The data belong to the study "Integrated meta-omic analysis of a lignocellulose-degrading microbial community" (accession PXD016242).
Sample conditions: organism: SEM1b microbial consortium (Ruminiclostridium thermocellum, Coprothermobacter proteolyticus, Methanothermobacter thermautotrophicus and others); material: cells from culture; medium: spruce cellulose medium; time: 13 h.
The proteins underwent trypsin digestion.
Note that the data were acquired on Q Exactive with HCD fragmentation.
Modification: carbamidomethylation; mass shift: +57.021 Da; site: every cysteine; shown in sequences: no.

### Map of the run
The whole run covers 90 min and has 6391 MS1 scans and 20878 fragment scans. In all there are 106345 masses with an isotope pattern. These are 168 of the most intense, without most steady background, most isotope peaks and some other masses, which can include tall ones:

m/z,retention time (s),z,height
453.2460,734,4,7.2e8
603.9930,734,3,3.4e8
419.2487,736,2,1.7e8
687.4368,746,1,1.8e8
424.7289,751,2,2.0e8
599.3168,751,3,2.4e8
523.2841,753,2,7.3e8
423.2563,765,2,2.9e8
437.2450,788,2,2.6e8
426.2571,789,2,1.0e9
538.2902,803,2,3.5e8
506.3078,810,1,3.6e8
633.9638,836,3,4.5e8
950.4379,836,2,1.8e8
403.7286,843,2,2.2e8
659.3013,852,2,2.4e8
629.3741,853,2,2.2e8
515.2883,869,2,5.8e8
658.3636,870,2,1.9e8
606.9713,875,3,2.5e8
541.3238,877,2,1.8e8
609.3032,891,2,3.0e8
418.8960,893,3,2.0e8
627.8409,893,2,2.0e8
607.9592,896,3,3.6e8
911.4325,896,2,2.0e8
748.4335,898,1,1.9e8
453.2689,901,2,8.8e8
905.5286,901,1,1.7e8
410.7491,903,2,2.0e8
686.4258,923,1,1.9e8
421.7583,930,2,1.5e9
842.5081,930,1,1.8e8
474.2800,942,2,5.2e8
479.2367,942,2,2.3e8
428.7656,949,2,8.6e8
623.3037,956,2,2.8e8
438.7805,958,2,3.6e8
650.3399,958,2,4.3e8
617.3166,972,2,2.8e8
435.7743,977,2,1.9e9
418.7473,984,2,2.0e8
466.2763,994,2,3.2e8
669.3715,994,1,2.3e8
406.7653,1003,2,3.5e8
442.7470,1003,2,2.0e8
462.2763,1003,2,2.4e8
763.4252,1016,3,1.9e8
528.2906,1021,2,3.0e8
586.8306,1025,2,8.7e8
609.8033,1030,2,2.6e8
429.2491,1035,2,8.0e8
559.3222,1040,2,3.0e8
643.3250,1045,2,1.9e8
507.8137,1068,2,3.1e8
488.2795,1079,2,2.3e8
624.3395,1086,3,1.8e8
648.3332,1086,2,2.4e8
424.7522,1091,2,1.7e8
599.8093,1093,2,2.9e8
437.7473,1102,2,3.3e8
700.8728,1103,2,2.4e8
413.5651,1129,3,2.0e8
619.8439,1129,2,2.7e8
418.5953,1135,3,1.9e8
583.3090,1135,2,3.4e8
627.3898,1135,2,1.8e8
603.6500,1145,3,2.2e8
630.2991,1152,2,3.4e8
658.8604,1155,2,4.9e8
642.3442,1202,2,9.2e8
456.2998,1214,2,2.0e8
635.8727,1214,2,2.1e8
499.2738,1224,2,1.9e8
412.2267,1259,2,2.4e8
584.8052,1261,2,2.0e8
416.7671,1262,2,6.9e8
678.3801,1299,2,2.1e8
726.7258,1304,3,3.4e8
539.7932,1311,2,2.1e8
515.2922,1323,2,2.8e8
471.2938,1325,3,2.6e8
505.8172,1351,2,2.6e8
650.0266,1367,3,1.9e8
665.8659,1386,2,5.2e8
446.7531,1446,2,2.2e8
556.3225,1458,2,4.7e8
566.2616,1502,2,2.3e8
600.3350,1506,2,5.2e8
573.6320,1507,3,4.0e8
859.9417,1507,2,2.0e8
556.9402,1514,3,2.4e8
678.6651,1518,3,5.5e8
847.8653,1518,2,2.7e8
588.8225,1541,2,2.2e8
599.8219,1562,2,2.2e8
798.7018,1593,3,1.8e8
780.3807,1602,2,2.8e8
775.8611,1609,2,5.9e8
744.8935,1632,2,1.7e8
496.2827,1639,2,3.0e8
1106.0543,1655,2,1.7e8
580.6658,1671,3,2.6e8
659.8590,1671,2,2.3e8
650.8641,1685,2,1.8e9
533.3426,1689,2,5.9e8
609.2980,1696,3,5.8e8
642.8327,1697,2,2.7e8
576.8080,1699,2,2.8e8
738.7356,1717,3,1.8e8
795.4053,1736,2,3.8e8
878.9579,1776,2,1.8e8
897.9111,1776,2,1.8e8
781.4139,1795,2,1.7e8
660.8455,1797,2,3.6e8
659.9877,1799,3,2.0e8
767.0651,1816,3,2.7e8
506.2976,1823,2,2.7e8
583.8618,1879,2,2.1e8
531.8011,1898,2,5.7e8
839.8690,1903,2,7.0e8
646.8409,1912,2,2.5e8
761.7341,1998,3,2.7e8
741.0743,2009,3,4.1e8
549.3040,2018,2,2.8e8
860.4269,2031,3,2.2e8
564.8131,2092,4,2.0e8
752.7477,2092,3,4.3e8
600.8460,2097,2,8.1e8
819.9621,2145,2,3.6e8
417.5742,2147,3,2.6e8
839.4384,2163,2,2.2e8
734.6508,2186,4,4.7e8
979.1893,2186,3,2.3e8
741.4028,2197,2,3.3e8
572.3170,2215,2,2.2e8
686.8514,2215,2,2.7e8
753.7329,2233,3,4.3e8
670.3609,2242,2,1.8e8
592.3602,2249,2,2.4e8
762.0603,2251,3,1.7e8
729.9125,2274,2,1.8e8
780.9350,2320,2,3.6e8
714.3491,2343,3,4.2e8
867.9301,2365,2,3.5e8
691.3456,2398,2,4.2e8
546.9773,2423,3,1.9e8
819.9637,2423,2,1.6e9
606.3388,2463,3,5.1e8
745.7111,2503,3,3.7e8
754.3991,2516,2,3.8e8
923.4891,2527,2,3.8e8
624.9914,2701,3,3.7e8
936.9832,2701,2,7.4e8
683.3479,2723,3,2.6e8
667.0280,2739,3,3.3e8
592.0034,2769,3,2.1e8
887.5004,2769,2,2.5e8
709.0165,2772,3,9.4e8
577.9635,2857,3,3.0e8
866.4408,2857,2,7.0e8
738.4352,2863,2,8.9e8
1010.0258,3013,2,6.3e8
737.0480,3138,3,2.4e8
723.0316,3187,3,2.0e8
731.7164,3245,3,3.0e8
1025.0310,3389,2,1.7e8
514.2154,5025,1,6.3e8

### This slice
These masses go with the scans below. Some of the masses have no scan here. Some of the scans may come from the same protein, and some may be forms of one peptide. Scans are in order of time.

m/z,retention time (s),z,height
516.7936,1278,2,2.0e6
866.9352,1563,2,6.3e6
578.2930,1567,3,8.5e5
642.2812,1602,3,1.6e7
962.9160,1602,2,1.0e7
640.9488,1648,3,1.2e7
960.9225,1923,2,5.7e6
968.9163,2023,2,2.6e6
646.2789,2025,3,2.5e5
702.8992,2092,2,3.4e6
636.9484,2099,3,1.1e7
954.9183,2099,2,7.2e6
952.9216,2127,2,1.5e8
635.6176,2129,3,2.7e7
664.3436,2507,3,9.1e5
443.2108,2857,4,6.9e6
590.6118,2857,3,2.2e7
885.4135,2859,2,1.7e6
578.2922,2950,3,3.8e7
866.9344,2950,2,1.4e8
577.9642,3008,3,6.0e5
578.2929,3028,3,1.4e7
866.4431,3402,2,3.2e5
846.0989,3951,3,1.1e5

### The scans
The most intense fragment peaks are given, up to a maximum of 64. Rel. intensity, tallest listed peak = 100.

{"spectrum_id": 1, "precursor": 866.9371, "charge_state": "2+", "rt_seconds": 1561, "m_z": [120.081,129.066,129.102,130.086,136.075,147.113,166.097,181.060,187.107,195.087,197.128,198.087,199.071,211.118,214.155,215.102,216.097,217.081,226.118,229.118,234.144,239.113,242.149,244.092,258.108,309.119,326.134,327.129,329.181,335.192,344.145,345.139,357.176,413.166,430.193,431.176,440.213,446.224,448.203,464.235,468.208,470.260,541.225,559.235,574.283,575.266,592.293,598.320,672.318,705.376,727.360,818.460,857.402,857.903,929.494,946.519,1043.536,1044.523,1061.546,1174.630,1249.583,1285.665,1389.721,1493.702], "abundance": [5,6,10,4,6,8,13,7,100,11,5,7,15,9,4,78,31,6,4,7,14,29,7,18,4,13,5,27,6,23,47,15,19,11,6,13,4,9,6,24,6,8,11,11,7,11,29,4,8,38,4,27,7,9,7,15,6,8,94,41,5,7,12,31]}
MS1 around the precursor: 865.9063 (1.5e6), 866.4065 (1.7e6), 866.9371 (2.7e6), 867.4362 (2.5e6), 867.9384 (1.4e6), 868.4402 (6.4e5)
Annotation: 147.113 [y1 +K] | 234.144 [y2 +S] | 335.192 [y3 +T] | 464.235 [y4 +E] | 592.293 [y5 +Q] | 705.376 [y6 +L] | 818.460 [y7 +I] | 946.519 [y8 +Q] | 1061.546 [y9 +N[Deamidated]] | 1174.630 [y10 +I] | 1389.721 [y12 +SQ] | 215.102 [b2 +DV] | 344.145 [b3 +E] | 431.176 [b4 +S] | 559.235 [b5 +Q] | 672.318 [b6 +I] | 129.102 [y1-H2O] | 130.086 [y1-NH3] | 446.224 [y4-H2O] | 574.283 [y5-H2O] | 575.266 [y5-NH3] | 929.494 [y8-NH3] | 1043.536 [y9-H2O] | 1044.523 [y9-NH3] | 1285.665 [y11-NH3] | 326.134 [b3-H2O] | 413.166 [b4-H2O] | 541.225 [b5-H2O] | 187.107 [a2] | 198.087 [int(SQ-H2O)] | 199.071 [int(ES-H2O)] | 214.155 [int(QI-CO)] | 216.097 [int(SQ)] | 217.081 [int(ES)] | 229.118 [int(VE)] | 242.149 [int(QI)] | 244.092 [int(N[Deamidated]Q)] | 258.108 [int(QE)] | 327.129 [int(ESQ-H2O)] | 329.181 [int(SQI)] | 345.139 [int(ESQ)] | 357.176 [int(QIN[Deamidated])] | 470.260 [int(IN[Deamidated]QI)]
Possible peptides:
* DVESQIN[Deamidated]QILQETSK 0.98
Source protein: Extracellular solute-binding protein family 1 (Cthe_1020, A3DE73, Acetivibrio thermocellus)

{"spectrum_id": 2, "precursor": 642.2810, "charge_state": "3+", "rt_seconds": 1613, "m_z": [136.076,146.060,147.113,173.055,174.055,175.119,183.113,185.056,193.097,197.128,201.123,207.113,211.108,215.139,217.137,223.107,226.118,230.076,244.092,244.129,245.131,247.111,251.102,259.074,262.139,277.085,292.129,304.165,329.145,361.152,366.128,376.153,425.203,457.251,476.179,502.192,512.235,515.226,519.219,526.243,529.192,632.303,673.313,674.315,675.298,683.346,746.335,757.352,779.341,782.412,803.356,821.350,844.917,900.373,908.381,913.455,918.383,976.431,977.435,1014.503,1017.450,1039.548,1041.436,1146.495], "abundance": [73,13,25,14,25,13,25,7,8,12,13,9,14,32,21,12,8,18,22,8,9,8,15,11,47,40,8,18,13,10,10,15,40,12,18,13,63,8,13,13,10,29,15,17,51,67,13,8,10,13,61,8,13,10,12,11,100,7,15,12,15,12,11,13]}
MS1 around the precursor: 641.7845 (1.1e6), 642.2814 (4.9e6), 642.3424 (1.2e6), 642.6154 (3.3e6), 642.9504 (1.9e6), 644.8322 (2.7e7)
Annotation: 147.113 [y1 +K] | 262.139 [y2 +D] | 425.203 [y3 +Y] | 512.235 [y4 +S] | 675.298 [y5 +Y] | 746.335 [y6 +A] | 803.356 [y7 +G] | 918.383 [y8 +D] | 1017.450 [y9 +V] | 1146.495 [y10 +E] | 304.165 [b2 +IW[Trp->Kynurenin]] | 632.303 [b5 +DNV] | 779.341 [b6 +M[Oxidation]] | 908.381 [b7 +E] | 244.129 [y2-H2O] | 329.145 [y5-H2O 2+] | 900.373 [y8-H2O] | 515.226 [b4-H2O] | 173.055 [int(DG)] | 223.107 [int(YS-CO)] | 230.076 [int(DN)] | 244.092 [int(DGA)] | 247.111 [int(VM[Oxidation])] | 251.102 [int(YS)] | 259.074 [int(M[Oxidation]E-H2O)] | 277.085 [int(M[Oxidation]E)] | 292.129 [int(GAY)] | 361.152 [int(NVM[Oxidation])] | 366.128 [int(SYD)] | 376.153 [int(VM[Oxidation]E)] | 476.179 [int(DNVM[Oxidation])] | 519.219 [int(W[Trp->Kynurenin]DNV)] | 529.192 [int(YSYD)] | 136.076 [Imm-Y]
Possible peptides:
* IW[Trp->Kynurenin]DNVM[Oxidation]EVDGAYSYDK 0.90
Source protein: Extracellular solute-binding protein family 1 (Cthe_1020, A3DE73, Acetivibrio thermocellus)

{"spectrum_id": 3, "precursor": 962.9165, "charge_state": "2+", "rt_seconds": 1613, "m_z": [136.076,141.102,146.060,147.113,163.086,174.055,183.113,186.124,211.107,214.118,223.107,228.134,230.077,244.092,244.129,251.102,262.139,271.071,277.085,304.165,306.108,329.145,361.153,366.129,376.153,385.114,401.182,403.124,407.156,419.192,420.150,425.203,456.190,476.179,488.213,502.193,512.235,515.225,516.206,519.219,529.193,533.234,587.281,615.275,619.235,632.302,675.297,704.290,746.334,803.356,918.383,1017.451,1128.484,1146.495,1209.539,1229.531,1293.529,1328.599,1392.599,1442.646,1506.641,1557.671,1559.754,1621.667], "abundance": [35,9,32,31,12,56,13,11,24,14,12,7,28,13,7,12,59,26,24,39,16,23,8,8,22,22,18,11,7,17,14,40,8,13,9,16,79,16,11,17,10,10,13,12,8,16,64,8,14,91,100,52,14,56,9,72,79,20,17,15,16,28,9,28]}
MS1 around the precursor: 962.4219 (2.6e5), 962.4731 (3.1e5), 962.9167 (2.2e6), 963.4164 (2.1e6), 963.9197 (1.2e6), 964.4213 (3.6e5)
Same neutral mass as scan 2, at another charge and at about the same time. Shared peaks include scan 2's y3, y4, y5, y6, y7, y8, y9 and y10.
Annotation: 147.113 [y1 +K] | 262.139 [y2 +D] | 425.203 [y3 +Y] | 512.235 [y4 +S] | 675.297 [y5 +Y] | 746.334 [y6 +A] | 803.356 [y7 +G] | 918.383 [y8 +D] | 1017.451 [y9 +V] | 1146.495 [y10 +E] | 1293.529 [y11 +M[Oxidation]] | 1392.599 [y12 +V] | 1506.641 [y13 +N] | 1621.667 [y14 +D] | 304.165 [b2 +IW[Trp->Kynurenin]] | 419.192 [b3 +D] | 533.234 [b4 +N] | 632.302 [b5 +V] | 244.129 [y2-H2O] | 1128.484 [y10-H2O] | 1229.531 [y11-CH4SO] | 1328.599 [y12-CH4SO] | 1442.646 [y13-CH4SO] | 1557.671 [y14-CH4SO] | 401.182 [b3-H2O] | 515.225 [b4-H2O] | 516.206 [b4-NH3] | 615.275 [b5-NH3] | 186.124 [int(NV-CO)] | 214.118 [int(NV)] | 223.107 [int(YS-CO)] | 230.077 [int(DN)] | 244.092 [int(DGA)] | 251.102 [int(YS)] | 277.085 [int(M[Oxidation]E)] | 306.108 [int(W[Trp->Kynurenin]D)] | 329.145 [int(DNV)] | 361.153 [int(NVM[Oxidation])] | 366.129 [int(SYD)] | 376.153 [int(VM[Oxidation]E)] | 407.156 [int(DGAY)] | 420.150 [int(W[Trp->Kynurenin]DN)] | 476.179 [int(DNVM[Oxidation])] | 519.219 [int(W[Trp->Kynurenin]DNV)] | 529.193 [int(YSYD)] | 136.076 [Imm-Y]
Possible peptides:
* IW[Trp->Kynurenin]DNVM[Oxidation]EVDGAYSYDK 0.90
Source protein: Extracellular solute-binding protein family 1 (Cthe_1020, A3DE73, Acetivibrio thermocellus)

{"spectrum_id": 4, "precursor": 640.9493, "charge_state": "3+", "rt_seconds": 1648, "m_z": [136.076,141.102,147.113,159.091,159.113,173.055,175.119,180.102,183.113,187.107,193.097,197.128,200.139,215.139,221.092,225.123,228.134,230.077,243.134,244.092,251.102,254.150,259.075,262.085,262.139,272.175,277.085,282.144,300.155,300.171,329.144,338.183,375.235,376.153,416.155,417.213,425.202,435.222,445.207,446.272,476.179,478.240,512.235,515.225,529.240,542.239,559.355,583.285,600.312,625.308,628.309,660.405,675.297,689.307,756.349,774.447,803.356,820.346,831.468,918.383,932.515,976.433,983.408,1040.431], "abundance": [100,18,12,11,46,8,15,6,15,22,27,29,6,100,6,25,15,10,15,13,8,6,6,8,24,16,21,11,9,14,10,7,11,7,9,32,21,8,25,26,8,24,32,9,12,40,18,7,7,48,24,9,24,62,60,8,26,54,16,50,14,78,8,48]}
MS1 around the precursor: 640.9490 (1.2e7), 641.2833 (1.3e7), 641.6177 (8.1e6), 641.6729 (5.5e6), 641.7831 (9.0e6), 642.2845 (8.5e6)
Against scan 3, the neutral mass is about 3.99 Da lighter. The peaks in common include scan 3's y1, y2, y3, y4, y5, y7 and y8. Shifted by that mass: scan 3's b2 to 300.171, b4 to 529.240, b5 to 628.309.
Annotation: 147.113 [y1 +K] | 262.139 [y2 +D] | 425.202 [y3 +Y] | 512.235 [y4 +S] | 675.297 [y5 +Y] | 803.356 [y7 +GA] | 918.383 [y8 +D] | 300.171 [b2 +IW] | 529.240 [b4 +DN] | 628.309 [b5 +V] | 329.144 [y5-H2O 2+] | 272.175 [a2] | 600.312 [a5] | 244.092 [int(DGA)] | 376.153 [int(VM[Oxidation]E)] | 416.155 [int(WDN)] | 476.179 [int(DNVM[Oxidation])] | 515.225 [int(WDNV)] | 136.076 [Imm-Y] | 159.091 [Imm-W]
Possible peptides:
* IWDNVM[Oxidation]EVDGAYSYDK 0.99
Source protein: Extracellular solute-binding protein family 1 (Cthe_1020, A3DE73, Acetivibrio thermocellus)
Likely also present: EIGYMFGM[Oxidation]YR [z=2] - 175.119 [y1] | 243.134 [b2] | 300.155 [b3] | 338.183 [y2] | 542.239 [y4] | 689.307 [y5] | 820.346 [y6] | 983.408 [y7] | 1040.431 [y8]

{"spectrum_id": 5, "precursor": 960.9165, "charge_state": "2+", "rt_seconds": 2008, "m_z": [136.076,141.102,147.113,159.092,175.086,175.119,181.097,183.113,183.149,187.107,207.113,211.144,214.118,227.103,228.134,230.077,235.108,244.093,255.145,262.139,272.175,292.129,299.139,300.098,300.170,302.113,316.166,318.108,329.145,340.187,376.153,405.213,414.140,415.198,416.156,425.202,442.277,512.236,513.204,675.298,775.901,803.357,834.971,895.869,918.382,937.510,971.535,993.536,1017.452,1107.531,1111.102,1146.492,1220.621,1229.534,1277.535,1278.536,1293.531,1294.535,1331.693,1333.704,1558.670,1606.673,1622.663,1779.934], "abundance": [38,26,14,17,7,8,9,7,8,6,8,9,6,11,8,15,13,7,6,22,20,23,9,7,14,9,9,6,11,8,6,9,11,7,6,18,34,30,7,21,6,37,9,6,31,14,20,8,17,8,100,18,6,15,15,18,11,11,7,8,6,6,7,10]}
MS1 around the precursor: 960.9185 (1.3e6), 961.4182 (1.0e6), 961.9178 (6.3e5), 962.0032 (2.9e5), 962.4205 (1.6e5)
Same neutral mass as scan 4, in a different charge state, but 6 min later. Recurring here: scan 4's b2, y1, y2, y3, y4, y5, y7 and y8.
Annotation: 147.113 [y1 +K] | 262.139 [y2 +D] | 425.202 [y3 +Y] | 512.236 [y4 +S] | 675.298 [y5 +Y] | 803.357 [y7 +GA] | 918.382 [y8 +D] | 1017.452 [y9 +V] | 1146.492 [y10 +E] | 1293.531 [y11 +M[Oxidation]] | 300.170 [b2 +IW] | 415.198 [b3 +D] | 1229.534 [y11-CH4SO] | 895.869 [y15-NH3 2+] | 272.175 [a2] | 244.093 [int(DGA)] | 292.129 [int(GAY)] | 329.145 [int(DNV)] | 376.153 [int(VM[Oxidation]E)] | 416.156 [int(WDN)] | 136.076 [Imm-Y] | 159.092 [Imm-W] | 1294.535 [y11 isotope]
Possible peptides:
* IWDNVM[Oxidation]EVDGAYSYDK 0.99
Source protein: Extracellular solute-binding protein family 1 (Cthe_1020, A3DE73, Acetivibrio thermocellus)

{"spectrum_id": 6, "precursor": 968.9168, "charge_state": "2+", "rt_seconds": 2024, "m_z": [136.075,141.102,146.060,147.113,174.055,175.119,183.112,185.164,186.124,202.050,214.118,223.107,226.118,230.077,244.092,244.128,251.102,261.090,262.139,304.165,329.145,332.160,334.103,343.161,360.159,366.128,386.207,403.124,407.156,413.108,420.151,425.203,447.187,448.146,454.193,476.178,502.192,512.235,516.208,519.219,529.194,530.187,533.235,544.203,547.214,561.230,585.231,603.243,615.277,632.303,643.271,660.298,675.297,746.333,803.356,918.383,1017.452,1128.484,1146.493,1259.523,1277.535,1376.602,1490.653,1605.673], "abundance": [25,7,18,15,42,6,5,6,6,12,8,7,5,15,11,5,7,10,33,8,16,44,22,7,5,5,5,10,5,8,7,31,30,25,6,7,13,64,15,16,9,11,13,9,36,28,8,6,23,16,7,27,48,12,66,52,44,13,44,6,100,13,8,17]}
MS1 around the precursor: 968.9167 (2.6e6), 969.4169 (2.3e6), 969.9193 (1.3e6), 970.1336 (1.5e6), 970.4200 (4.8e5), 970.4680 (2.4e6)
Relative to scan 4, the neutral mass is about 15.99 Da heavier. The peaks in common include scan 4's y1, y2, y3, y4, y5, y7 and y8.
Annotation: 147.113 [y1 +K] | 262.139 [y2 +D] | 425.203 [y3 +Y] | 512.235 [y4 +S] | 675.297 [y5 +Y] | 746.333 [y6 +A] | 803.356 [y7 +G] | 918.383 [y8 +D] | 1017.452 [y9 +V] | 1146.493 [y10 +E] | 1277.535 [y11 +M] | 1376.602 [y12 +V] | 1490.653 [y13 +N] | 1605.673 [y14 +D] | 332.160 [b2 +IW[Dioxidation]] | 447.187 [b3 +D] | 561.230 [b4 +N] | 660.298 [b5 +V] | 244.128 [y2-H2O] | 1128.484 [y10-H2O] | 1259.523 [y11-H2O] | 544.203 [b4-NH3] | 643.271 [b5-NH3] | 304.165 [a2] | 533.235 [a4] | 632.303 [a5] | 186.124 [int(NV-CO)] | 214.118 [int(NV)] | 223.107 [int(YS-CO)] | 230.077 [int(DN)] | 244.092 [int(DGA)] | 251.102 [int(YS)] | 261.090 [int(ME)] | 329.145 [int(DNV)] | 334.103 [int(W[Dioxidation]D)] | 343.161 [int(VDGA)] | 360.159 [int(VME)] | 366.128 [int(SYD)] | 407.156 [int(DGAY)] | 448.146 [int(W[Dioxidation]DN)] | 529.194 [int(YSYD)] | 547.214 [int(W[Dioxidation]DNV)] | 136.075 [Imm-Y]
Possible peptides:
* IW[Dioxidation]DNVMEVDGAYSYDK 0.90
Source protein: Extracellular solute-binding protein family 1 (Cthe_1020, A3DE73, Acetivibrio thermocellus)

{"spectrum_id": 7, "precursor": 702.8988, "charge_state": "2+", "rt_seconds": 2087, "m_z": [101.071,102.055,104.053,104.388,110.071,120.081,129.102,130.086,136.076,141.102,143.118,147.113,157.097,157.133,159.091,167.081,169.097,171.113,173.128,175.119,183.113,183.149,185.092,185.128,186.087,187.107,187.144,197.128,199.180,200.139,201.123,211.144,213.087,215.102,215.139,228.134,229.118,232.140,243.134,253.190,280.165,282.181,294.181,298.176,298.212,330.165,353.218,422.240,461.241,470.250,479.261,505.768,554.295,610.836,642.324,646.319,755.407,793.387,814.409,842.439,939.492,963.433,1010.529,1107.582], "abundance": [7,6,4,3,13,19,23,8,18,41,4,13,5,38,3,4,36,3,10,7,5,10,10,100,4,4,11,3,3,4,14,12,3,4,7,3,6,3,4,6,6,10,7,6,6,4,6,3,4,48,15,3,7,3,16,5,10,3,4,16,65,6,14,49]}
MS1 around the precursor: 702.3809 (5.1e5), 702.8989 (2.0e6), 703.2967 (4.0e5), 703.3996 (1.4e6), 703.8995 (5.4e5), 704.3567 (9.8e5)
Annotation: 147.113 [y1 +K] | 294.181 [y2 +F] | 422.240 [y3 +Q] | 479.261 [y4 +G] | 642.324 [y5 +Y] | 755.407 [y6 +L] | 842.439 [y7 +S] | 939.492 [y8 +P] | 470.250 [y8 2+] | 1010.529 [y9 +A] | 505.768 [y9 2+] | 1107.582 [y10 +P] | 554.295 [y10 2+] | 610.836 [y11 2+ +L] | 185.128 [b2 +IA] | 298.212 [b3 +L] | 129.102 [y1-H2O] | 130.086 [y1-NH3] | 461.241 [y8-H2O 2+] | 157.133 [a2] | 141.102 [int(PA-CO)] | 157.097 [int(PS-CO)] | 167.081 [int(PS-H2O)] | 169.097 [int(PA)] | 173.128 [int(SL-CO)] | 183.113 [int(SL-H2O)] | 183.149 [int(LP-CO)] | 185.092 [int(PS)] | 186.087 [int(GQ)] | 201.123 [int(SL)] | 211.144 [int(LP)] | 280.165 [int(PSL-H2O)] | 282.181 [int(ALP)] | 298.176 [int(PSL)] | 353.218 [int(ALPA)] | 646.319 [int(PSLYGQ)] | 101.071 [Imm-Q] | 120.081 [Imm-F] | 136.076 [Imm-Y]
Possible peptides:
* IALPAPSLYGQFK 0.99
Source protein: Ferredoxin 2 (napF, B5Y6Z7, Coprothermobacter proteolyticus)

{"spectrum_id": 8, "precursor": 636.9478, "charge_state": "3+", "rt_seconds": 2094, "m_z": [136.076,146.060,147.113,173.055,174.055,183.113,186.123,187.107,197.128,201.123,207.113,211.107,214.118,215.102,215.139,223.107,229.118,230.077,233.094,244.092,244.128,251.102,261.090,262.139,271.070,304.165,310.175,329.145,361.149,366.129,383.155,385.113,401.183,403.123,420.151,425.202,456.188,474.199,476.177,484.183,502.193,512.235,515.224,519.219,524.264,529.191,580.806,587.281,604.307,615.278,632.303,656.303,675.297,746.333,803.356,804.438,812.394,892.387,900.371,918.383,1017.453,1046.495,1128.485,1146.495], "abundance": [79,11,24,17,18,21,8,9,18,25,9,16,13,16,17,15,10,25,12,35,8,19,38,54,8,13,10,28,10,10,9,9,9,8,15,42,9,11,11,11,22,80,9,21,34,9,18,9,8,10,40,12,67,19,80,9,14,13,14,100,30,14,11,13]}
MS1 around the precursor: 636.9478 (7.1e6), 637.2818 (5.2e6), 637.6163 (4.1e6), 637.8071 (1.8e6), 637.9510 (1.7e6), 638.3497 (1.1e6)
Relative to scan 3, the neutral mass is about 16.00 Da lighter. Shared peaks include that scan's y3, y4, y5, y6, y7, y8, y9 and y10.
Annotation: 147.113 [y1 +K] | 262.139 [y2 +D] | 425.202 [y3 +Y] | 512.235 [y4 +S] | 675.297 [y5 +Y] | 746.333 [y6 +A] | 803.356 [y7 +G] | 918.383 [y8 +D] | 1017.453 [y9 +V] | 1146.495 [y10 +E] | 304.165 [b2 +IW[Trp->Kynurenin]] | 632.303 [b5 +DNV] | 892.387 [b7 +ME] | 244.128 [y2-H2O] | 329.145 [y5-H2O 2+] | 900.371 [y8-H2O] | 1128.485 [y10-H2O] | 401.183 [b3-H2O] | 515.224 [b4-H2O] | 615.278 [b5-NH3] | 604.307 [a5] | 173.055 [int(DG)] | 186.123 [int(NV-CO)] | 187.107 [int(VD-CO)] | 201.123 [int(EV-CO)] | 211.107 [int(EV-H2O)] | 214.118 [int(NV)] | 215.102 [int(VD)] | 223.107 [int(YS-CO)] | 229.118 [int(EV)] | 230.077 [int(DN)] | 233.094 [int(ME-CO)] | 244.092 [int(DGA)] | 251.102 [int(YS)] | 261.090 [int(ME)] | 366.129 [int(SYD)] | 420.151 [int(W[Trp->Kynurenin]DN)] | 474.199 [int(NVME)] | 519.219 [int(W[Trp->Kynurenin]DNV)] | 529.191 [int(YSYD)] | 136.076 [Imm-Y]
Possible peptides:
* IW[Trp->Kynurenin]DNVMEVDGAYSYDK 0.90
Source protein: Extracellular solute-binding protein family 1 (Cthe_1020, A3DE73, Acetivibrio thermocellus)

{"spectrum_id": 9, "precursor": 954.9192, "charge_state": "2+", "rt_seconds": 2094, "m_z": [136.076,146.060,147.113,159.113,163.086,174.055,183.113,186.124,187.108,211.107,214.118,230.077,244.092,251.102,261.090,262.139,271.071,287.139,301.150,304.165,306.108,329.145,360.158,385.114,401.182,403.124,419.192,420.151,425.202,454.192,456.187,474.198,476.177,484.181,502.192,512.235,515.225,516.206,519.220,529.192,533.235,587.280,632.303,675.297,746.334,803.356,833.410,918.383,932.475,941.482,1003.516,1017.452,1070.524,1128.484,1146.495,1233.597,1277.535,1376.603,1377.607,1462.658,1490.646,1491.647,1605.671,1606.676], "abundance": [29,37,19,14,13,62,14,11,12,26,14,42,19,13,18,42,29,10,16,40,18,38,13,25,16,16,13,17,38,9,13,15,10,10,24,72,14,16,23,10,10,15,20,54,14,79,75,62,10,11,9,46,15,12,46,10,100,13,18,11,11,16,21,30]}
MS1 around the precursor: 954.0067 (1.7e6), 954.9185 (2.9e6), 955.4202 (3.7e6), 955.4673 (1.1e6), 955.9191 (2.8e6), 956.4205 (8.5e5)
Same neutral mass as scan 8, at another charge and at about the same time. The peaks in common include scan 8's y3, y4, y5, y6, y7, y8, y9 and y10.
Annotation: 147.113 [y1 +K] | 262.139 [y2 +D] | 425.202 [y3 +Y] | 512.235 [y4 +S] | 675.297 [y5 +Y] | 746.334 [y6 +A] | 803.356 [y7 +G] | 918.383 [y8 +D] | 1017.452 [y9 +V] | 1146.495 [y10 +E] | 1277.535 [y11 +M] | 1376.603 [y12 +V] | 1490.646 [y13 +N] | 1605.671 [y14 +D] | 304.165 [b2 +IW[Trp->Kynurenin]] | 419.192 [b3 +D] | 533.235 [b4 +N] | 632.303 [b5 +V] | 1128.484 [y10-H2O] | 401.182 [b3-H2O] | 515.225 [b4-H2O] | 516.206 [b4-NH3] | 186.124 [int(NV-CO)] | 214.118 [int(NV)] | 230.077 [int(DN)] | 244.092 [int(DGA)] | 251.102 [int(YS)] | 261.090 [int(ME)] | 306.108 [int(W[Trp->Kynurenin]D)] | 329.145 [int(DNV)] | 360.158 [int(VME)] | 420.151 [int(W[Trp->Kynurenin]DN)] | 474.198 [int(NVME)] | 519.220 [int(W[Trp->Kynurenin]DNV)] | 529.192 [int(YSYD)] | 136.076 [Imm-Y] | 1377.607 [y12 isotope] | 1491.647 [y13 isotope] | 1606.676 [y14 isotope]
Possible peptides:
* IW[Trp->Kynurenin]DNVMEVDGAYSYDK 0.85
Source protein: Extracellular solute-binding protein family 1 (Cthe_1020, A3DE73, Acetivibrio thermocellus)

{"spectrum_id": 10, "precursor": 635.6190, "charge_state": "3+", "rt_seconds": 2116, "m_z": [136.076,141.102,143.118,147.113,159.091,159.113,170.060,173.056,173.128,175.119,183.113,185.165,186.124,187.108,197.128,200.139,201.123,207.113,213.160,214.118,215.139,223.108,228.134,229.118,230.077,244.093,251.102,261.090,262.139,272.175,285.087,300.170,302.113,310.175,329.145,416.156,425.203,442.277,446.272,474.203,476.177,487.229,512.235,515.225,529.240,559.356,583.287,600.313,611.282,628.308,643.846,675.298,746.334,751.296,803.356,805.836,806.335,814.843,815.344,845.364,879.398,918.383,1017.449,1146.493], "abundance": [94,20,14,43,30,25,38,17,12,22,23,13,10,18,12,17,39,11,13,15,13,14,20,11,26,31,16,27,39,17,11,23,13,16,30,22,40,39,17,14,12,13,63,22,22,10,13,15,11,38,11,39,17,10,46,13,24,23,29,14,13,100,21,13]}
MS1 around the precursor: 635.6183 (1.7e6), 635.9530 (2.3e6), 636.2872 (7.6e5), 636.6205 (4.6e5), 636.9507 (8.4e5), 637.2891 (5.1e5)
Against scan 8, this peptide measures about 3.99 Da lighter. Recurring here: scan 8's y3, y4, y5, y6, y7, y8, y9 and y10. Shifted by that mass: scan 8's b2 to 300.170, b5 to 628.308.
Annotation: 147.113 [y1 +K] | 262.139 [y2 +D] | 425.203 [y3 +Y] | 512.235 [y4 +S] | 675.298 [y5 +Y] | 746.334 [y6 +A] | 803.356 [y7 +G] | 918.383 [y8 +D] | 1017.449 [y9 +V] | 1146.493 [y10 +E] | 300.170 [b2 +IW] | 529.240 [b4 +DN] | 628.308 [b5 +V] | 329.145 [y5-H2O 2+] | 611.282 [b5-NH3] | 272.175 [a2] | 600.313 [a5] | 173.056 [int(DG)] | 186.124 [int(NV-CO)] | 201.123 [int(EV-CO)] | 214.118 [int(NV)] | 223.108 [int(YS-CO)] | 229.118 [int(EV)] | 230.077 [int(DN)] | 244.093 [int(DGA)] | 251.102 [int(YS)] | 261.090 [int(ME)] | 302.113 [int(WD)] | 416.156 [int(WDN)] | 474.203 [int(NVME)] | 515.225 [int(WDNV)] | 136.076 [Imm-Y] | 159.091 [Imm-W]
Possible peptides:
* IWDNVMEVDGAYSYDK 0.99
Source protein: Extracellular solute-binding protein family 1 (Cthe_1020, A3DE73, Acetivibrio thermocellus)

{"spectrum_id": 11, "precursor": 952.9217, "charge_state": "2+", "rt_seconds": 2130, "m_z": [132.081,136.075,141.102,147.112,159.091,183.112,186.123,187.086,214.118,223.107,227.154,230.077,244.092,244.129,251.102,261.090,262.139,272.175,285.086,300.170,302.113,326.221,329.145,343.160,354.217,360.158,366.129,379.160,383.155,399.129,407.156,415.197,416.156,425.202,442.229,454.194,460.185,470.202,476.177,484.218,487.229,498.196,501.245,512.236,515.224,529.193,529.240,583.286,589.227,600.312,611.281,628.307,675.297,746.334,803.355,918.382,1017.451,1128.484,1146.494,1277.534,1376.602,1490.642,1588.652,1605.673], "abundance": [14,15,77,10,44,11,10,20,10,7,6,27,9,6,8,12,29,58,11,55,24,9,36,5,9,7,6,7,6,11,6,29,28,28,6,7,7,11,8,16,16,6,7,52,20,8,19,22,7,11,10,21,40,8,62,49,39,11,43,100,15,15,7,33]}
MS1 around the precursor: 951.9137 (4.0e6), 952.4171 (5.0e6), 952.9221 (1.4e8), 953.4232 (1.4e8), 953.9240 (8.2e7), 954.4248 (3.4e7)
Same neutral mass as scan 10, in a different charge state and at about the same time. Shared peaks include that scan's y3, y4, y5, y6, y7, y8, y9 and y10.
Annotation: 147.112 [y1 +K] | 262.139 [y2 +D] | 425.202 [y3 +Y] | 512.236 [y4 +S] | 675.297 [y5 +Y] | 746.334 [y6 +A] | 803.355 [y7 +G] | 918.382 [y8 +D] | 1017.451 [y9 +V] | 1146.494 [y10 +E] | 1277.534 [y11 +M] | 1376.602 [y12 +V] | 1490.642 [y13 +N] | 1605.673 [y14 +D] | 300.170 [b2 +IW] | 415.197 [b3 +D] | 529.240 [b4 +N] | 628.307 [b5 +V] | 244.129 [y2-H2O] | 1128.484 [y10-H2O] | 1588.652 [y14-NH3] | 611.281 [b5-NH3] | 272.175 [a2] | 501.245 [a4] | 600.312 [a5] | 186.123 [int(NV-CO)] | 214.118 [int(NV)] | 223.107 [int(YS-CO)] | 230.077 [int(DN)] | 244.092 [int(DGA)] | 251.102 [int(YS)] | 261.090 [int(ME)] | 302.113 [int(WD)] | 329.145 [int(DNV)] | 343.160 [int(VDGA)] | 360.158 [int(VME)] | 366.129 [int(SYD)] | 379.160 [int(GAYS)] | 407.156 [int(DGAY)] | 416.156 [int(WDN)] | 460.185 [int(DNVM)] | 515.224 [int(WDNV)] | 529.193 [int(YSYD)] | 136.075 [Imm-Y] | 159.091 [Imm-W]
Possible peptides:
* IWDNVMEVDGAYSYDK 0.99
Source protein: Extracellular solute-binding protein family 1 (Cthe_1020, A3DE73, Acetivibrio thermocellus)

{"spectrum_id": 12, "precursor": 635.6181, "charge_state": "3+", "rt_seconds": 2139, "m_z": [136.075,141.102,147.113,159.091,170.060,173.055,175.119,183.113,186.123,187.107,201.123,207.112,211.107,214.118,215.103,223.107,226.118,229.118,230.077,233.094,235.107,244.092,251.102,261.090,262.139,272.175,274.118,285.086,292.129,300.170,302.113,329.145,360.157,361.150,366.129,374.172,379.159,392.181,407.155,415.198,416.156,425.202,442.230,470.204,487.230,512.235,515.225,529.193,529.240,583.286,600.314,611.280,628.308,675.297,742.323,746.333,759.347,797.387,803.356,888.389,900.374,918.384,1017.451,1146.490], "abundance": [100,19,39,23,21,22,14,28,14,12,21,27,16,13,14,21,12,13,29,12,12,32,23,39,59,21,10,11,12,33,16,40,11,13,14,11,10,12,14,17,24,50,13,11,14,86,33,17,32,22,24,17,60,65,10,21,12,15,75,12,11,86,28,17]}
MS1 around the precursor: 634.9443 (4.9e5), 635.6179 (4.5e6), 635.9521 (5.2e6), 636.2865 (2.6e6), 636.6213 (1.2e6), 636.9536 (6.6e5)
Same precursor as scan 10 and at about the same time. Shared peaks include scan 10's y3, y4, y5, y6, y7, y8, y9 and y10.
Annotation: 147.113 [y1 +K] | 262.139 [y2 +D] | 425.202 [y3 +Y] | 512.235 [y4 +S] | 675.297 [y5 +Y] | 746.333 [y6 +A] | 803.356 [y7 +G] | 918.384 [y8 +D] | 1017.451 [y9 +V] | 1146.490 [y10 +E] | 300.170 [b2 +IW] | 415.198 [b3 +D] | 529.240 [b4 +N] | 628.308 [b5 +V] | 759.347 [b6 +M] | 888.389 [b7 +E] | 329.145 [y5-H2O 2+] | 900.374 [y8-H2O] | 611.280 [b5-NH3] | 742.323 [b6-NH3] | 272.175 [a2] | 600.314 [a5] | 173.055 [int(DG)] | 186.123 [int(NV-CO)] | 187.107 [int(VD-CO)] | 201.123 [int(EV-CO)] | 207.112 [int(AY-CO)] | 211.107 [int(EV-H2O)] | 214.118 [int(NV)] | 215.103 [int(VD)] | 223.107 [int(YS-CO)] | 229.118 [int(EV)] | 230.077 [int(DN)] | 233.094 [int(ME-CO)] | 235.107 [int(AY)] | 244.092 [int(DGA)] | 251.102 [int(YS)] | 261.090 [int(ME)] | 274.118 [int(WD-CO)] | 292.129 [int(GAY)] | 302.113 [int(WD)] | 360.157 [int(VME)] | 366.129 [int(SYD)] | 379.159 [int(GAYS)] | 407.155 [int(DGAY)] | 416.156 [int(WDN)] | 515.225 [int(WDNV)] | 529.193 [int(YSYD)] | 136.075 [Imm-Y] | 159.091 [Imm-W]
Possible peptides:
* IWDNVMEVDGAYSYDK 0.99
Source protein: Extracellular solute-binding protein family 1 (Cthe_1020, A3DE73, Acetivibrio thermocellus)

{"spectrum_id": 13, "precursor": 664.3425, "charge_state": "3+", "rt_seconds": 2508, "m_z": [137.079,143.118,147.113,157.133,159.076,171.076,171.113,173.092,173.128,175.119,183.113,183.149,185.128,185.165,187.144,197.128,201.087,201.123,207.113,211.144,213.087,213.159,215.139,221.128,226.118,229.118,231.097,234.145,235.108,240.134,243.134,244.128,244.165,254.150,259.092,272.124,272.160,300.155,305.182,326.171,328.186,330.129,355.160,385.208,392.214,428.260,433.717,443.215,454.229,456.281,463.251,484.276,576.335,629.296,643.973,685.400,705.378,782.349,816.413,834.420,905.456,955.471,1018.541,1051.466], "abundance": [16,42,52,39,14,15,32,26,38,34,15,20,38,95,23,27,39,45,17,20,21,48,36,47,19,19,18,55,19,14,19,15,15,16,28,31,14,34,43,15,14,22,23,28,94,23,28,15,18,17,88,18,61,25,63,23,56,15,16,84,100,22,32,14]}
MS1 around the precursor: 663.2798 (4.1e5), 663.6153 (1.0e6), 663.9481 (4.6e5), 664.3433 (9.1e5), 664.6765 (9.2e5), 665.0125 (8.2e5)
Annotation: 147.113 [y1 +K] | 234.145 [y2 +S] | 305.182 [y3 +A] | 392.214 [y4 +S] | 463.251 [y5 +A] | 576.335 [y6 +I] | 705.378 [y7 +E] | 834.420 [y8 +E] | 905.456 [y9 +A] | 1018.541 [y10 +L] | 213.159 [b2 +IV] | 328.186 [b3 +D] | 385.208 [b4 +G] | 484.276 [b5 +V] | 816.413 [y8-H2O] | 955.471 [b10-H2O] | 185.165 [a2] | 456.281 [a5] | 157.133 [int(AL-CO)] | 159.076 [int(SA)] | 173.092 [int(AE-CO)] | 173.128 [int(VT-CO)] | 183.113 [int(VT-H2O)] | 185.128 [int(AL)] | 201.087 [int(AE)] | 201.123 [int(VT)] | 213.087 [int(TE-H2O)] | 215.139 [int(EI-CO)] | 231.097 [int(TE)] | 243.134 [int(EI)] | 254.150 [int(SAL-H2O)] | 259.092 [int(EE)] | 272.124 [int(VDG)] | 272.160 [int(SAL)] | 330.129 [int(AEE)] | 443.215 [int(LAEE)]
Possible peptides:
* IVDGVTETSALAEEIASASK 0.99
Source protein: Methyl-accepting chemotaxis sensory transducer with Cache sensor (Cthe_3030, A3DJU7, Acetivibrio thermocellus)

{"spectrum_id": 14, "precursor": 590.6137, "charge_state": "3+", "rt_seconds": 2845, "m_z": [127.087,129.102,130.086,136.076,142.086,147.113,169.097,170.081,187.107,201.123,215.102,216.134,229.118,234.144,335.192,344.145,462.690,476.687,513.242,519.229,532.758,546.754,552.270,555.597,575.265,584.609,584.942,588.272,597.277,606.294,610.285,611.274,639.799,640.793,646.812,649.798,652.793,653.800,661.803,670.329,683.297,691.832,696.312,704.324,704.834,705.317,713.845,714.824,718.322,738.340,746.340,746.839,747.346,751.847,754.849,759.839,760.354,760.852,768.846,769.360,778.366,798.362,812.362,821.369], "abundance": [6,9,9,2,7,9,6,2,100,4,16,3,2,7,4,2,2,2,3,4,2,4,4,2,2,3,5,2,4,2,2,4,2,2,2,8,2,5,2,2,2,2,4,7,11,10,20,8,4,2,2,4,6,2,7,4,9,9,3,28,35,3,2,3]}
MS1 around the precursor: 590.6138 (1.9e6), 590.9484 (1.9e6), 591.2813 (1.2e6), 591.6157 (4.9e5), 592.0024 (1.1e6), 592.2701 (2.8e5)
Compared with scan 1, the neutral mass is about 36.96 Da heavier. Shared peaks include scan 1's b2, b3, y1, y2 and y3.
Annotation: 147.113 [y1 +K] | 234.144 [y2 +S] | 335.192 [y3 +T] | 606.294 [y10 2+] | 670.329 [y11 2+ +Q] | 713.845 [y12 2+ +S] | 778.366 [y13 2+ +E] | 552.270 [y14 3+ +V] | 215.102 [b2 +DV] | 344.145 [b3 +E] | 129.102 [y1-H2O] | 130.086 [y1-NH3] | 216.134 [y2-H2O] | 704.834 [y12-H2O 2+] | 769.360 [y13-H2O 2+] | 187.107 [a2] | 584.609 [prec-H2O 3+] | 584.942 [prec-NH3 3+] | 201.123 [int(VE-CO)] | 229.118 [int(VE)]
Possible peptides:
* DVESQINQILQETSK and a calcium ion in place of two protons (+37.947 Da), position not fixed by the fragments 0.90
Source protein: Extracellular solute-binding protein family 1 (Cthe_1020, A3DE73, Acetivibrio thermocellus)

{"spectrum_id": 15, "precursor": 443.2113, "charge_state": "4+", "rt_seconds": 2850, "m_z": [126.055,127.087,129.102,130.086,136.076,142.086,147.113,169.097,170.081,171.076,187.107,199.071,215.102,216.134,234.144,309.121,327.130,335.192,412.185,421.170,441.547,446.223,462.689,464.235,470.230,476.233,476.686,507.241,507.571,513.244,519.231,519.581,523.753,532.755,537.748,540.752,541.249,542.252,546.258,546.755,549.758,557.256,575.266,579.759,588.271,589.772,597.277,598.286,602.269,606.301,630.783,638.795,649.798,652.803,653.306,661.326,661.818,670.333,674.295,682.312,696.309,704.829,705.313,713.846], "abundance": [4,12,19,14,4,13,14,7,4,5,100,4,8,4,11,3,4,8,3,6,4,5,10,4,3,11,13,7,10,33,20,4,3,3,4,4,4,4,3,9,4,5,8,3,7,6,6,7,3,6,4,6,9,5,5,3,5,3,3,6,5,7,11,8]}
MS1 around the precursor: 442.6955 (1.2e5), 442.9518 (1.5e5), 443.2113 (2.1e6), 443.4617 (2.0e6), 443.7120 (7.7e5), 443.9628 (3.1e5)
The same neutral mass as scan 14, in a different charge state and at about the same time. Shared peaks include scan 14's b2, y1, y2, y3, y10 2+, y11 2+ and y12 2+.
Annotation: 147.113 [y1 +K] | 234.144 [y2 +S] | 335.192 [y3 +T] | 549.758 [y9 2+] | 606.301 [y10 2+ +I] | 670.333 [y11 2+ +Q] | 713.846 [y12 2+ +S] | 215.102 [b2 +DV] | 129.102 [y1-H2O] | 130.086 [y1-NH3] | 216.134 [y2-H2O] | 540.752 [y9-H2O 2+] | 541.249 [y9-NH3 2+] | 661.326 [y11-H2O 2+] | 661.818 [y11-NH3 2+] | 187.107 [a2]
Possible peptides:
* DVESQINQILQETSK and a calcium ion in place of two protons (+37.947 Da), position not fixed by the fragments 0.90
Source protein: Extracellular solute-binding protein family 1 (Cthe_1020, A3DE73, Acetivibrio thermocellus)

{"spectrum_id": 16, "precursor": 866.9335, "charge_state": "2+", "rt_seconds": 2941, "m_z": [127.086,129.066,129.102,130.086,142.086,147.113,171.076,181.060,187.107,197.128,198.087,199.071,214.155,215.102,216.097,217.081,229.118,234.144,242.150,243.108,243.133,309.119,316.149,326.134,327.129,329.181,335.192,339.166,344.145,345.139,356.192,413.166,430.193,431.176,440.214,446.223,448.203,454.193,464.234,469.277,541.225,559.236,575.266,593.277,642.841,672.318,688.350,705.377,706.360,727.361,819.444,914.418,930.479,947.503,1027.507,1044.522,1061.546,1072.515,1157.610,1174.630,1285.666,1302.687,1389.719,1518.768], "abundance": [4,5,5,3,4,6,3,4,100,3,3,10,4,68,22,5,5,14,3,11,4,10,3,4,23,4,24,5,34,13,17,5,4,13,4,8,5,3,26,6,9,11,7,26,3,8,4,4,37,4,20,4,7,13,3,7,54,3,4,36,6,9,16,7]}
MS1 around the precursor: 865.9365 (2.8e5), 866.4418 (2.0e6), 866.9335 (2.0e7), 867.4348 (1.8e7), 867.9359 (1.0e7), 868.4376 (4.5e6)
Same precursor as scan 1, but 23 min later. A modification may sit on another residue here, which would move the fragments between the two sites. The peaks in common include scan 1's b6, y1, y2, y3, y4, y9, y10 and y12.
Annotation: 147.113 [y1 +K] | 234.144 [y2 +S] | 335.192 [y3 +T] | 464.234 [y4 +E] | 593.277 [y5 +Q[Deamidated]] | 706.360 [y6 +L] | 819.444 [y7 +I] | 947.503 [y8 +Q] | 1061.546 [y9 +N] | 1174.630 [y10 +I] | 1302.687 [y11 +Q] | 1389.719 [y12 +S] | 1518.768 [y13 +E] | 215.102 [b2 +DV] | 344.145 [b3 +E] | 431.176 [b4 +S] | 559.236 [b5 +Q] | 672.318 [b6 +I] | 914.418 [b8 +NQ] | 1027.507 [b9 +I] | 129.102 [y1-H2O] | 130.086 [y1-NH3] | 446.223 [y4-H2O] | 575.266 [y5-H2O] | 688.350 [y6-H2O] | 930.479 [y8-NH3] | 1044.522 [y9-NH3] | 1157.610 [y10-NH3] | 1285.666 [y11-NH3] | 642.841 [y11-H2O 2+] | 326.134 [b3-H2O] | 413.166 [b4-H2O] | 541.225 [b5-H2O] | 187.107 [a2] | 316.149 [a3] | 198.087 [int(SQ-H2O)] | 199.071 [int(ES-H2O)] | 214.155 [int(QI-CO)] | 216.097 [int(SQ)] | 217.081 [int(ES)] | 229.118 [int(VE)] | 242.150 [int(QI)] | 243.108 [int(NQ)] | 243.133 [int(LQ[Deamidated])] | 327.129 [int(ESQ-H2O)] | 329.181 [int(SQI)] | 345.139 [int(ESQ)] | 356.192 [int(QIN)] | 469.277 [int(INQI)]
Possible peptides:
* DVESQINQILQ[Deamidated]ETSK 0.99
Source protein: Extracellular solute-binding protein family 1 (Cthe_1020, A3DE73, Acetivibrio thermocellus)

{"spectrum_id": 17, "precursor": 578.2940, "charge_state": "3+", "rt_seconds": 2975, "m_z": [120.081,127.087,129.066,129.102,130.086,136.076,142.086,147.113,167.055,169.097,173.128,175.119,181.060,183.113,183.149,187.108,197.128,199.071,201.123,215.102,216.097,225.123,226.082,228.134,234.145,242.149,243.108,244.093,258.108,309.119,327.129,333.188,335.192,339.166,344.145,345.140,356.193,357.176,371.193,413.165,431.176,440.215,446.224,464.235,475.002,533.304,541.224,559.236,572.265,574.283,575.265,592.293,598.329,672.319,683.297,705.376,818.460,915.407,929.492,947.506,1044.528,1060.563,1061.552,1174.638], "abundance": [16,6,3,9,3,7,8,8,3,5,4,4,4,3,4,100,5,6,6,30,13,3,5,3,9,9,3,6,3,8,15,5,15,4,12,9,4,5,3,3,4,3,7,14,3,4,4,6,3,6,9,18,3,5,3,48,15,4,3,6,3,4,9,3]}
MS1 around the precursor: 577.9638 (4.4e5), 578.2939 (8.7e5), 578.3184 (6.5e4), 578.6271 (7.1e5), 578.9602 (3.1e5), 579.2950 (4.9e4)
The same neutral mass as scan 1, at another charge, but 24 min later. A modification may sit on another residue here, which would move the fragments between the two sites. Recurring here: scan 1's y2, y3, y4, y5, y6, y7, y9 and y10.
Annotation: 147.113 [y1 +K] | 234.145 [y2 +S] | 335.192 [y3 +T] | 464.235 [y4 +E] | 592.293 [y5 +Q] | 705.376 [y6 +L] | 818.460 [y7 +I] | 947.506 [y8 +Q[Deamidated]] | 1061.552 [y9 +N] | 1174.638 [y10 +I] | 215.102 [b2 +DV] | 344.145 [b3 +E] | 431.176 [b4 +S] | 559.236 [b5 +Q] | 672.319 [b6 +I] | 915.407 [b8 +NQ[Deamidated]] | 129.102 [y1-H2O] | 130.086 [y1-NH3] | 446.224 [y4-H2O] | 574.283 [y5-H2O] | 575.265 [y5-NH3] | 929.492 [y8-H2O] | 1044.528 [y9-NH3] | 413.165 [b4-H2O] | 541.224 [b5-H2O] | 187.108 [a2] | 216.097 [int(SQ)] | 228.134 [int(IN)] | 242.149 [int(QI)] | 244.093 [int(NQ[Deamidated])] | 258.108 [int(QE)] | 327.129 [int(ESQ-H2O)] | 345.140 [int(ESQ)] | 356.193 [int(QIN)] | 357.176 [int(INQ[Deamidated])] | 371.193 [int(LQE)]
Possible peptides:
* DVESQINQ[Deamidated]ILQETSK 0.90
* DVESQIN[Deamidated]QILQETSK 0.05
Localization is not certain.
Source protein: Extracellular solute-binding protein family 1 (Cthe_1020, A3DE73, Acetivibrio thermocellus)

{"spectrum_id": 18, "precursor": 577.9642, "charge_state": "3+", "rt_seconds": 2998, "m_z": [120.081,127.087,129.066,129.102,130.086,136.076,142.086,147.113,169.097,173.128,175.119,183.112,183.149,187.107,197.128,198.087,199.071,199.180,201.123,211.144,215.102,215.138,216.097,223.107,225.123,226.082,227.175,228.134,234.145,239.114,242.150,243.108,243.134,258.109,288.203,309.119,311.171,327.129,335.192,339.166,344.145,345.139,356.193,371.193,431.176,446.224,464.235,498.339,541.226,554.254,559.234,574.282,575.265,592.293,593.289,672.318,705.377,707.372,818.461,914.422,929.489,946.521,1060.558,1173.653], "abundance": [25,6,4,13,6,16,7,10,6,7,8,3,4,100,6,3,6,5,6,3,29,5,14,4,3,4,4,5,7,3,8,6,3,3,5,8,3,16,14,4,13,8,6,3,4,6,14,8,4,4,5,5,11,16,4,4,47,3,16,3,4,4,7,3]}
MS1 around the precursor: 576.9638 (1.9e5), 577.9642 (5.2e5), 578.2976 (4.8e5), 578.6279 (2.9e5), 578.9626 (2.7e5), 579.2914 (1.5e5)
Compared with scan 16, this peptide measures about 0.98 Da lighter. Shared peaks include that scan's b4, b5, b6, b8, y1, y2, y3 and y4. Moved by the same mass: scan 16's y5 to 592.293, y6 to 705.377, y7 to 818.461, y8 to 946.521, y9 to 1060.558.
Annotation: 147.113 [y1 +K] | 234.145 [y2 +S] | 335.192 [y3 +T] | 464.235 [y4 +E] | 592.293 [y5 +Q] | 705.377 [y6 +L] | 818.461 [y7 +I] | 946.521 [y8 +Q] | 1060.558 [y9 +N] | 1173.653 [y10 +I] | 215.102 [b2 +DV] | 344.145 [b3 +E] | 431.176 [b4 +S] | 559.234 [b5 +Q] | 672.318 [b6 +I] | 914.422 [b8 +NQ] | 129.102 [y1-H2O] | 130.086 [y1-NH3] | 446.224 [y4-H2O] | 574.282 [y5-H2O] | 575.265 [y5-NH3] | 929.489 [y8-NH3] | 541.226 [b5-H2O] | 187.107 [a2] | 198.087 [int(SQ-H2O)] | 199.180 [int(IL-CO)] | 216.097 [int(SQ)] | 227.175 [int(IL)] | 228.134 [int(IN)] | 242.150 [int(QI)] | 243.108 [int(NQ)] | 258.109 [int(QE)] | 327.129 [int(ESQ-H2O)] | 345.139 [int(ESQ)] | 356.193 [int(QIN)] | 371.193 [int(LQE)]
Possible peptides:
* DVESQINQILQETSK 0.99
Source protein: Extracellular solute-binding protein family 1 (Cthe_1020, A3DE73, Acetivibrio thermocellus)

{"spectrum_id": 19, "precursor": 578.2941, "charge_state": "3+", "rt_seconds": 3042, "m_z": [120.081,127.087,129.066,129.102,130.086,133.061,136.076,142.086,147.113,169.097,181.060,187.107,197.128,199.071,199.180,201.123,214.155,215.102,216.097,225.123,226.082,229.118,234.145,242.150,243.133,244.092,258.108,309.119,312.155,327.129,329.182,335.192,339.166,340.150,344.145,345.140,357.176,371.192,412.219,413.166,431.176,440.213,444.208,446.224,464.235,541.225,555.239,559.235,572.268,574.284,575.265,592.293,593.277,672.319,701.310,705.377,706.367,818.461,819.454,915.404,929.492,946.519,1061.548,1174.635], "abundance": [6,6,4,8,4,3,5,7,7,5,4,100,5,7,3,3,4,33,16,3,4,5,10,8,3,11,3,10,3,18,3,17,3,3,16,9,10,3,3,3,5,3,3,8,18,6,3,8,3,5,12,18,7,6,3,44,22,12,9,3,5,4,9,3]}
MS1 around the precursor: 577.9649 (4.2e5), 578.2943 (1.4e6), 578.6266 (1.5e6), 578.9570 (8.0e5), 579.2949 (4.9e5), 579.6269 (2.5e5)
Same precursor as scan 17. A modification may sit on another residue here, which would move the fragments between the two sites. Shared peaks include that scan's y2, y3, y4, y5, y6, y7, y9 and y10.
Annotation: 147.113 [y1 +K] | 234.145 [y2 +S] | 335.192 [y3 +T] | 464.235 [y4 +E] | 592.293 [y5 +Q] | 705.377 [y6 +L] | 818.461 [y7 +I] | 946.519 [y8 +Q] | 1061.548 [y9 +N[Deamidated]] | 1174.635 [y10 +I] | 215.102 [b2 +DV] | 344.145 [b3 +E] | 431.176 [b4 +S] | 559.235 [b5 +Q] | 672.319 [b6 +I] | 915.404 [b8 +N[Deamidated]Q] | 129.102 [y1-H2O] | 130.086 [y1-NH3] | 446.224 [y4-H2O] | 574.284 [y5-H2O] | 575.265 [y5-NH3] | 929.492 [y8-NH3] | 413.166 [b4-H2O] | 541.225 [b5-H2O] | 187.107 [a2] | 201.123 [int(VE-CO)] | 214.155 [int(QI-CO)] | 216.097 [int(SQ)] | 229.118 [int(VE)] | 242.150 [int(QI)] | 244.092 [int(N[Deamidated]Q)] | 258.108 [int(QE)] | 327.129 [int(ESQ-H2O)] | 329.182 [int(SQI)] | 345.140 [int(ESQ)] | 357.176 [int(QIN[Deamidated])] | 371.192 [int(LQE)] | 444.208 [int(VESQ)]
Possible peptides:
* DVESQIN[Deamidated]QILQETSK 0.95
Source protein: Extracellular solute-binding protein family 1 (Cthe_1020, A3DE73, Acetivibrio thermocellus)

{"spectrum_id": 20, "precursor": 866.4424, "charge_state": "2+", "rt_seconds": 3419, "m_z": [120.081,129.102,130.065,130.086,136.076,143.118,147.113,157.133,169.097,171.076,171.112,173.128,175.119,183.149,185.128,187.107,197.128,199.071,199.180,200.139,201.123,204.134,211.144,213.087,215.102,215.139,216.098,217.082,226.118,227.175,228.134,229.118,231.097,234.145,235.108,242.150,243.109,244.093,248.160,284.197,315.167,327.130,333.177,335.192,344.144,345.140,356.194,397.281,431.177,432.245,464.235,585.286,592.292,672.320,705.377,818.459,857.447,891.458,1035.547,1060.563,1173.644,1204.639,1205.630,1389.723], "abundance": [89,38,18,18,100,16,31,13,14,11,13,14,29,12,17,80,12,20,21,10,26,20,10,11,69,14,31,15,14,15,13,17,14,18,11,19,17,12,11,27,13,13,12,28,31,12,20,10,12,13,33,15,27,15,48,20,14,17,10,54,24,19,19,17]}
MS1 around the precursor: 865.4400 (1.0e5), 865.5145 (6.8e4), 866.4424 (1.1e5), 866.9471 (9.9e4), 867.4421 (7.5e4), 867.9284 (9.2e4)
The same neutral mass as scan 18, at another charge, but 7 min later. Recurring here: that scan's y2, y3, y4, y5, y6, y7, y9 and y10.
Annotation: 147.113 [y1 +K] | 234.145 [y2 +S] | 335.192 [y3 +T] | 464.235 [y4 +E] | 592.292 [y5 +Q] | 705.377 [y6 +L] | 818.459 [y7 +I] | 1060.563 [y9 +NQ] | 1173.644 [y10 +I] | 215.102 [b2 +DV] | 344.144 [b3 +E] | 431.177 [b4 +S] | 672.320 [b6 +QI] | 129.102 [y1-H2O] | 130.086 [y1-NH3] | 187.107 [a2] | 327.130 [int(ESQ-H2O)] | 345.140 [int(ESQ)] | 356.194 [int(QIN)]
Possible peptides:
* DVESQINQILQETSK 0.99
Source protein: Extracellular solute-binding protein family 1 (Cthe_1020, A3DE73, Acetivibrio thermocellus)

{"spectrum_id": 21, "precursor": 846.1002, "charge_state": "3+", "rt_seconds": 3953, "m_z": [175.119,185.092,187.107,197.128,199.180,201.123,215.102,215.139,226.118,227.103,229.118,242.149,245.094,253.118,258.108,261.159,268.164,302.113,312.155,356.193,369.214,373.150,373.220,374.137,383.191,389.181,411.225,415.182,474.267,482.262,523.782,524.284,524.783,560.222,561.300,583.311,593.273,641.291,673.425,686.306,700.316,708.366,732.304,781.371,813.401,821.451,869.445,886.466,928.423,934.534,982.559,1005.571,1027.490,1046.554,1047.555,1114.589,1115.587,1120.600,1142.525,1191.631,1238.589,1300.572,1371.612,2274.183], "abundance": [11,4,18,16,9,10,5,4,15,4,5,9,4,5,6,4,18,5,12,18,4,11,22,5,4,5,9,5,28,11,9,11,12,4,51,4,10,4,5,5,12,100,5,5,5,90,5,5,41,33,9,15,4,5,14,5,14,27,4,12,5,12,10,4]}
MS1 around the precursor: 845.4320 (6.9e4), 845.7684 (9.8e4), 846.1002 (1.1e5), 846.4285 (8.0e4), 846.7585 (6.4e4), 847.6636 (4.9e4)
Annotation: 673.425 [y7] | 1046.554 [y10 +PM[Oxidation]E] | 523.782 [y10 2+] | 886.466 [b8] | 1114.589 [b10 +LD] | 201.123 [y2-NH3] | 982.559 [y10-CH4SO] | 869.445 [b8-NH3] | 524.284 [y10 2+ isotope] | 524.783 [y10 2+ 2nd isotope] | 1047.555 [y10 isotope] | 1115.587 [b10 isotope]
Possible peptides:
* FPSLLDNVLDLCTPM[Oxidation]EVAATLAK with an M+2 precursor 0.60
Source protein: Ferredoxin 2 (napF, B5Y6Z7, Coprothermobacter proteolyticus), if the peptide is right

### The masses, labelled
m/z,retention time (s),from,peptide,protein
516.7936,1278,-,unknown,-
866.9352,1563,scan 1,DVESQIN[Deamidated]QILQETSK,Extracellular solute-binding protein family 1 (A3DE73)
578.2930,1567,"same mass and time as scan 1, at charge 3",DVESQIN[Deamidated]QILQETSK,Extracellular solute-binding protein family 1 (A3DE73)
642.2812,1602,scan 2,IW[Trp->Kynurenin]DNVM[Oxidation]EVDGAYSYDK,Extracellular solute-binding protein family 1 (A3DE73)
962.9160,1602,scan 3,IW[Trp->Kynurenin]DNVM[Oxidation]EVDGAYSYDK,Extracellular solute-binding protein family 1 (A3DE73)
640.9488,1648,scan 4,IWDNVM[Oxidation]EVDGAYSYDK,Extracellular solute-binding protein family 1 (A3DE73)
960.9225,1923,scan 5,IWDNVM[Oxidation]EVDGAYSYDK,Extracellular solute-binding protein family 1 (A3DE73)
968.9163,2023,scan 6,IW[Dioxidation]DNVMEVDGAYSYDK,Extracellular solute-binding protein family 1 (A3DE73)
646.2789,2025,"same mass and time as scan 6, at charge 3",IW[Dioxidation]DNVMEVDGAYSYDK,Extracellular solute-binding protein family 1 (A3DE73)
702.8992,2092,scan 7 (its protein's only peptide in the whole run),IALPAPSLYGQFK,napF (rests on one peptide)
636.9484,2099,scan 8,IW[Trp->Kynurenin]DNVMEVDGAYSYDK,Extracellular solute-binding protein family 1 (A3DE73)
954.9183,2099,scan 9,IW[Trp->Kynurenin]DNVMEVDGAYSYDK,Extracellular solute-binding protein family 1 (A3DE73)
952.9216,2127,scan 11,IWDNVMEVDGAYSYDK,Extracellular solute-binding protein family 1 (A3DE73)
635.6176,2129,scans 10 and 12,IWDNVMEVDGAYSYDK,Extracellular solute-binding protein family 1 (A3DE73)
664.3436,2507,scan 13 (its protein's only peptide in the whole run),IVDGVTETSALAEEIASASK,Methyl-accepting chemotaxis sensory transducer with Cache sensor (A3DJU7) (rests on one peptide)
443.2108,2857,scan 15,DVESQINQILQETSK with a calcium ion in place of two protons (+37.947 Da) (unlocalised),Extracellular solute-binding protein family 1 (A3DE73)
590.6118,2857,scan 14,DVESQINQILQETSK with a calcium ion in place of two protons (+37.947 Da); the site is not settled,Extracellular solute-binding protein family 1 (A3DE73)
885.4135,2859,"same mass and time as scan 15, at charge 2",DVESQINQILQETSK with a calcium ion in place of two protons (+37.947 Da); the site is not settled,Extracellular solute-binding protein family 1 (A3DE73)
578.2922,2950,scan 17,DVESQINQ[Deamidated]ILQETSK (site uncertain),Extracellular solute-binding protein family 1 (A3DE73)
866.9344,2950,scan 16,DVESQINQILQ[Deamidated]ETSK,Extracellular solute-binding protein family 1 (A3DE73)
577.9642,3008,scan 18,DVESQINQILQETSK,Extracellular solute-binding protein family 1 (A3DE73)
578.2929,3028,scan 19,DVESQIN[Deamidated]QILQETSK,Extracellular solute-binding protein family 1 (A3DE73)
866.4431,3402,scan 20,DVESQINQILQETSK,Extracellular solute-binding protein family 1 (A3DE73)
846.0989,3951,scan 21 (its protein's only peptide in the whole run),FPSLLDNVLDLCTPM[Oxidation]EVAATLAK with an M+2 precursor (uncertain),"napF, if the peptide is right (rests on one peptide)"

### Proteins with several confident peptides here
- Scans 1, 2, 3, 4, 5, 6, 8, 9, 10, 11, 12, 14, 15, 16, 17, 18, 19 and 20: 2 peptides of Extracellular solute-binding protein family 1 (Cthe_1020, A3DE73, Acetivibrio thermocellus). These scans cover residues 423-438 and 445-459 of its 459 residues.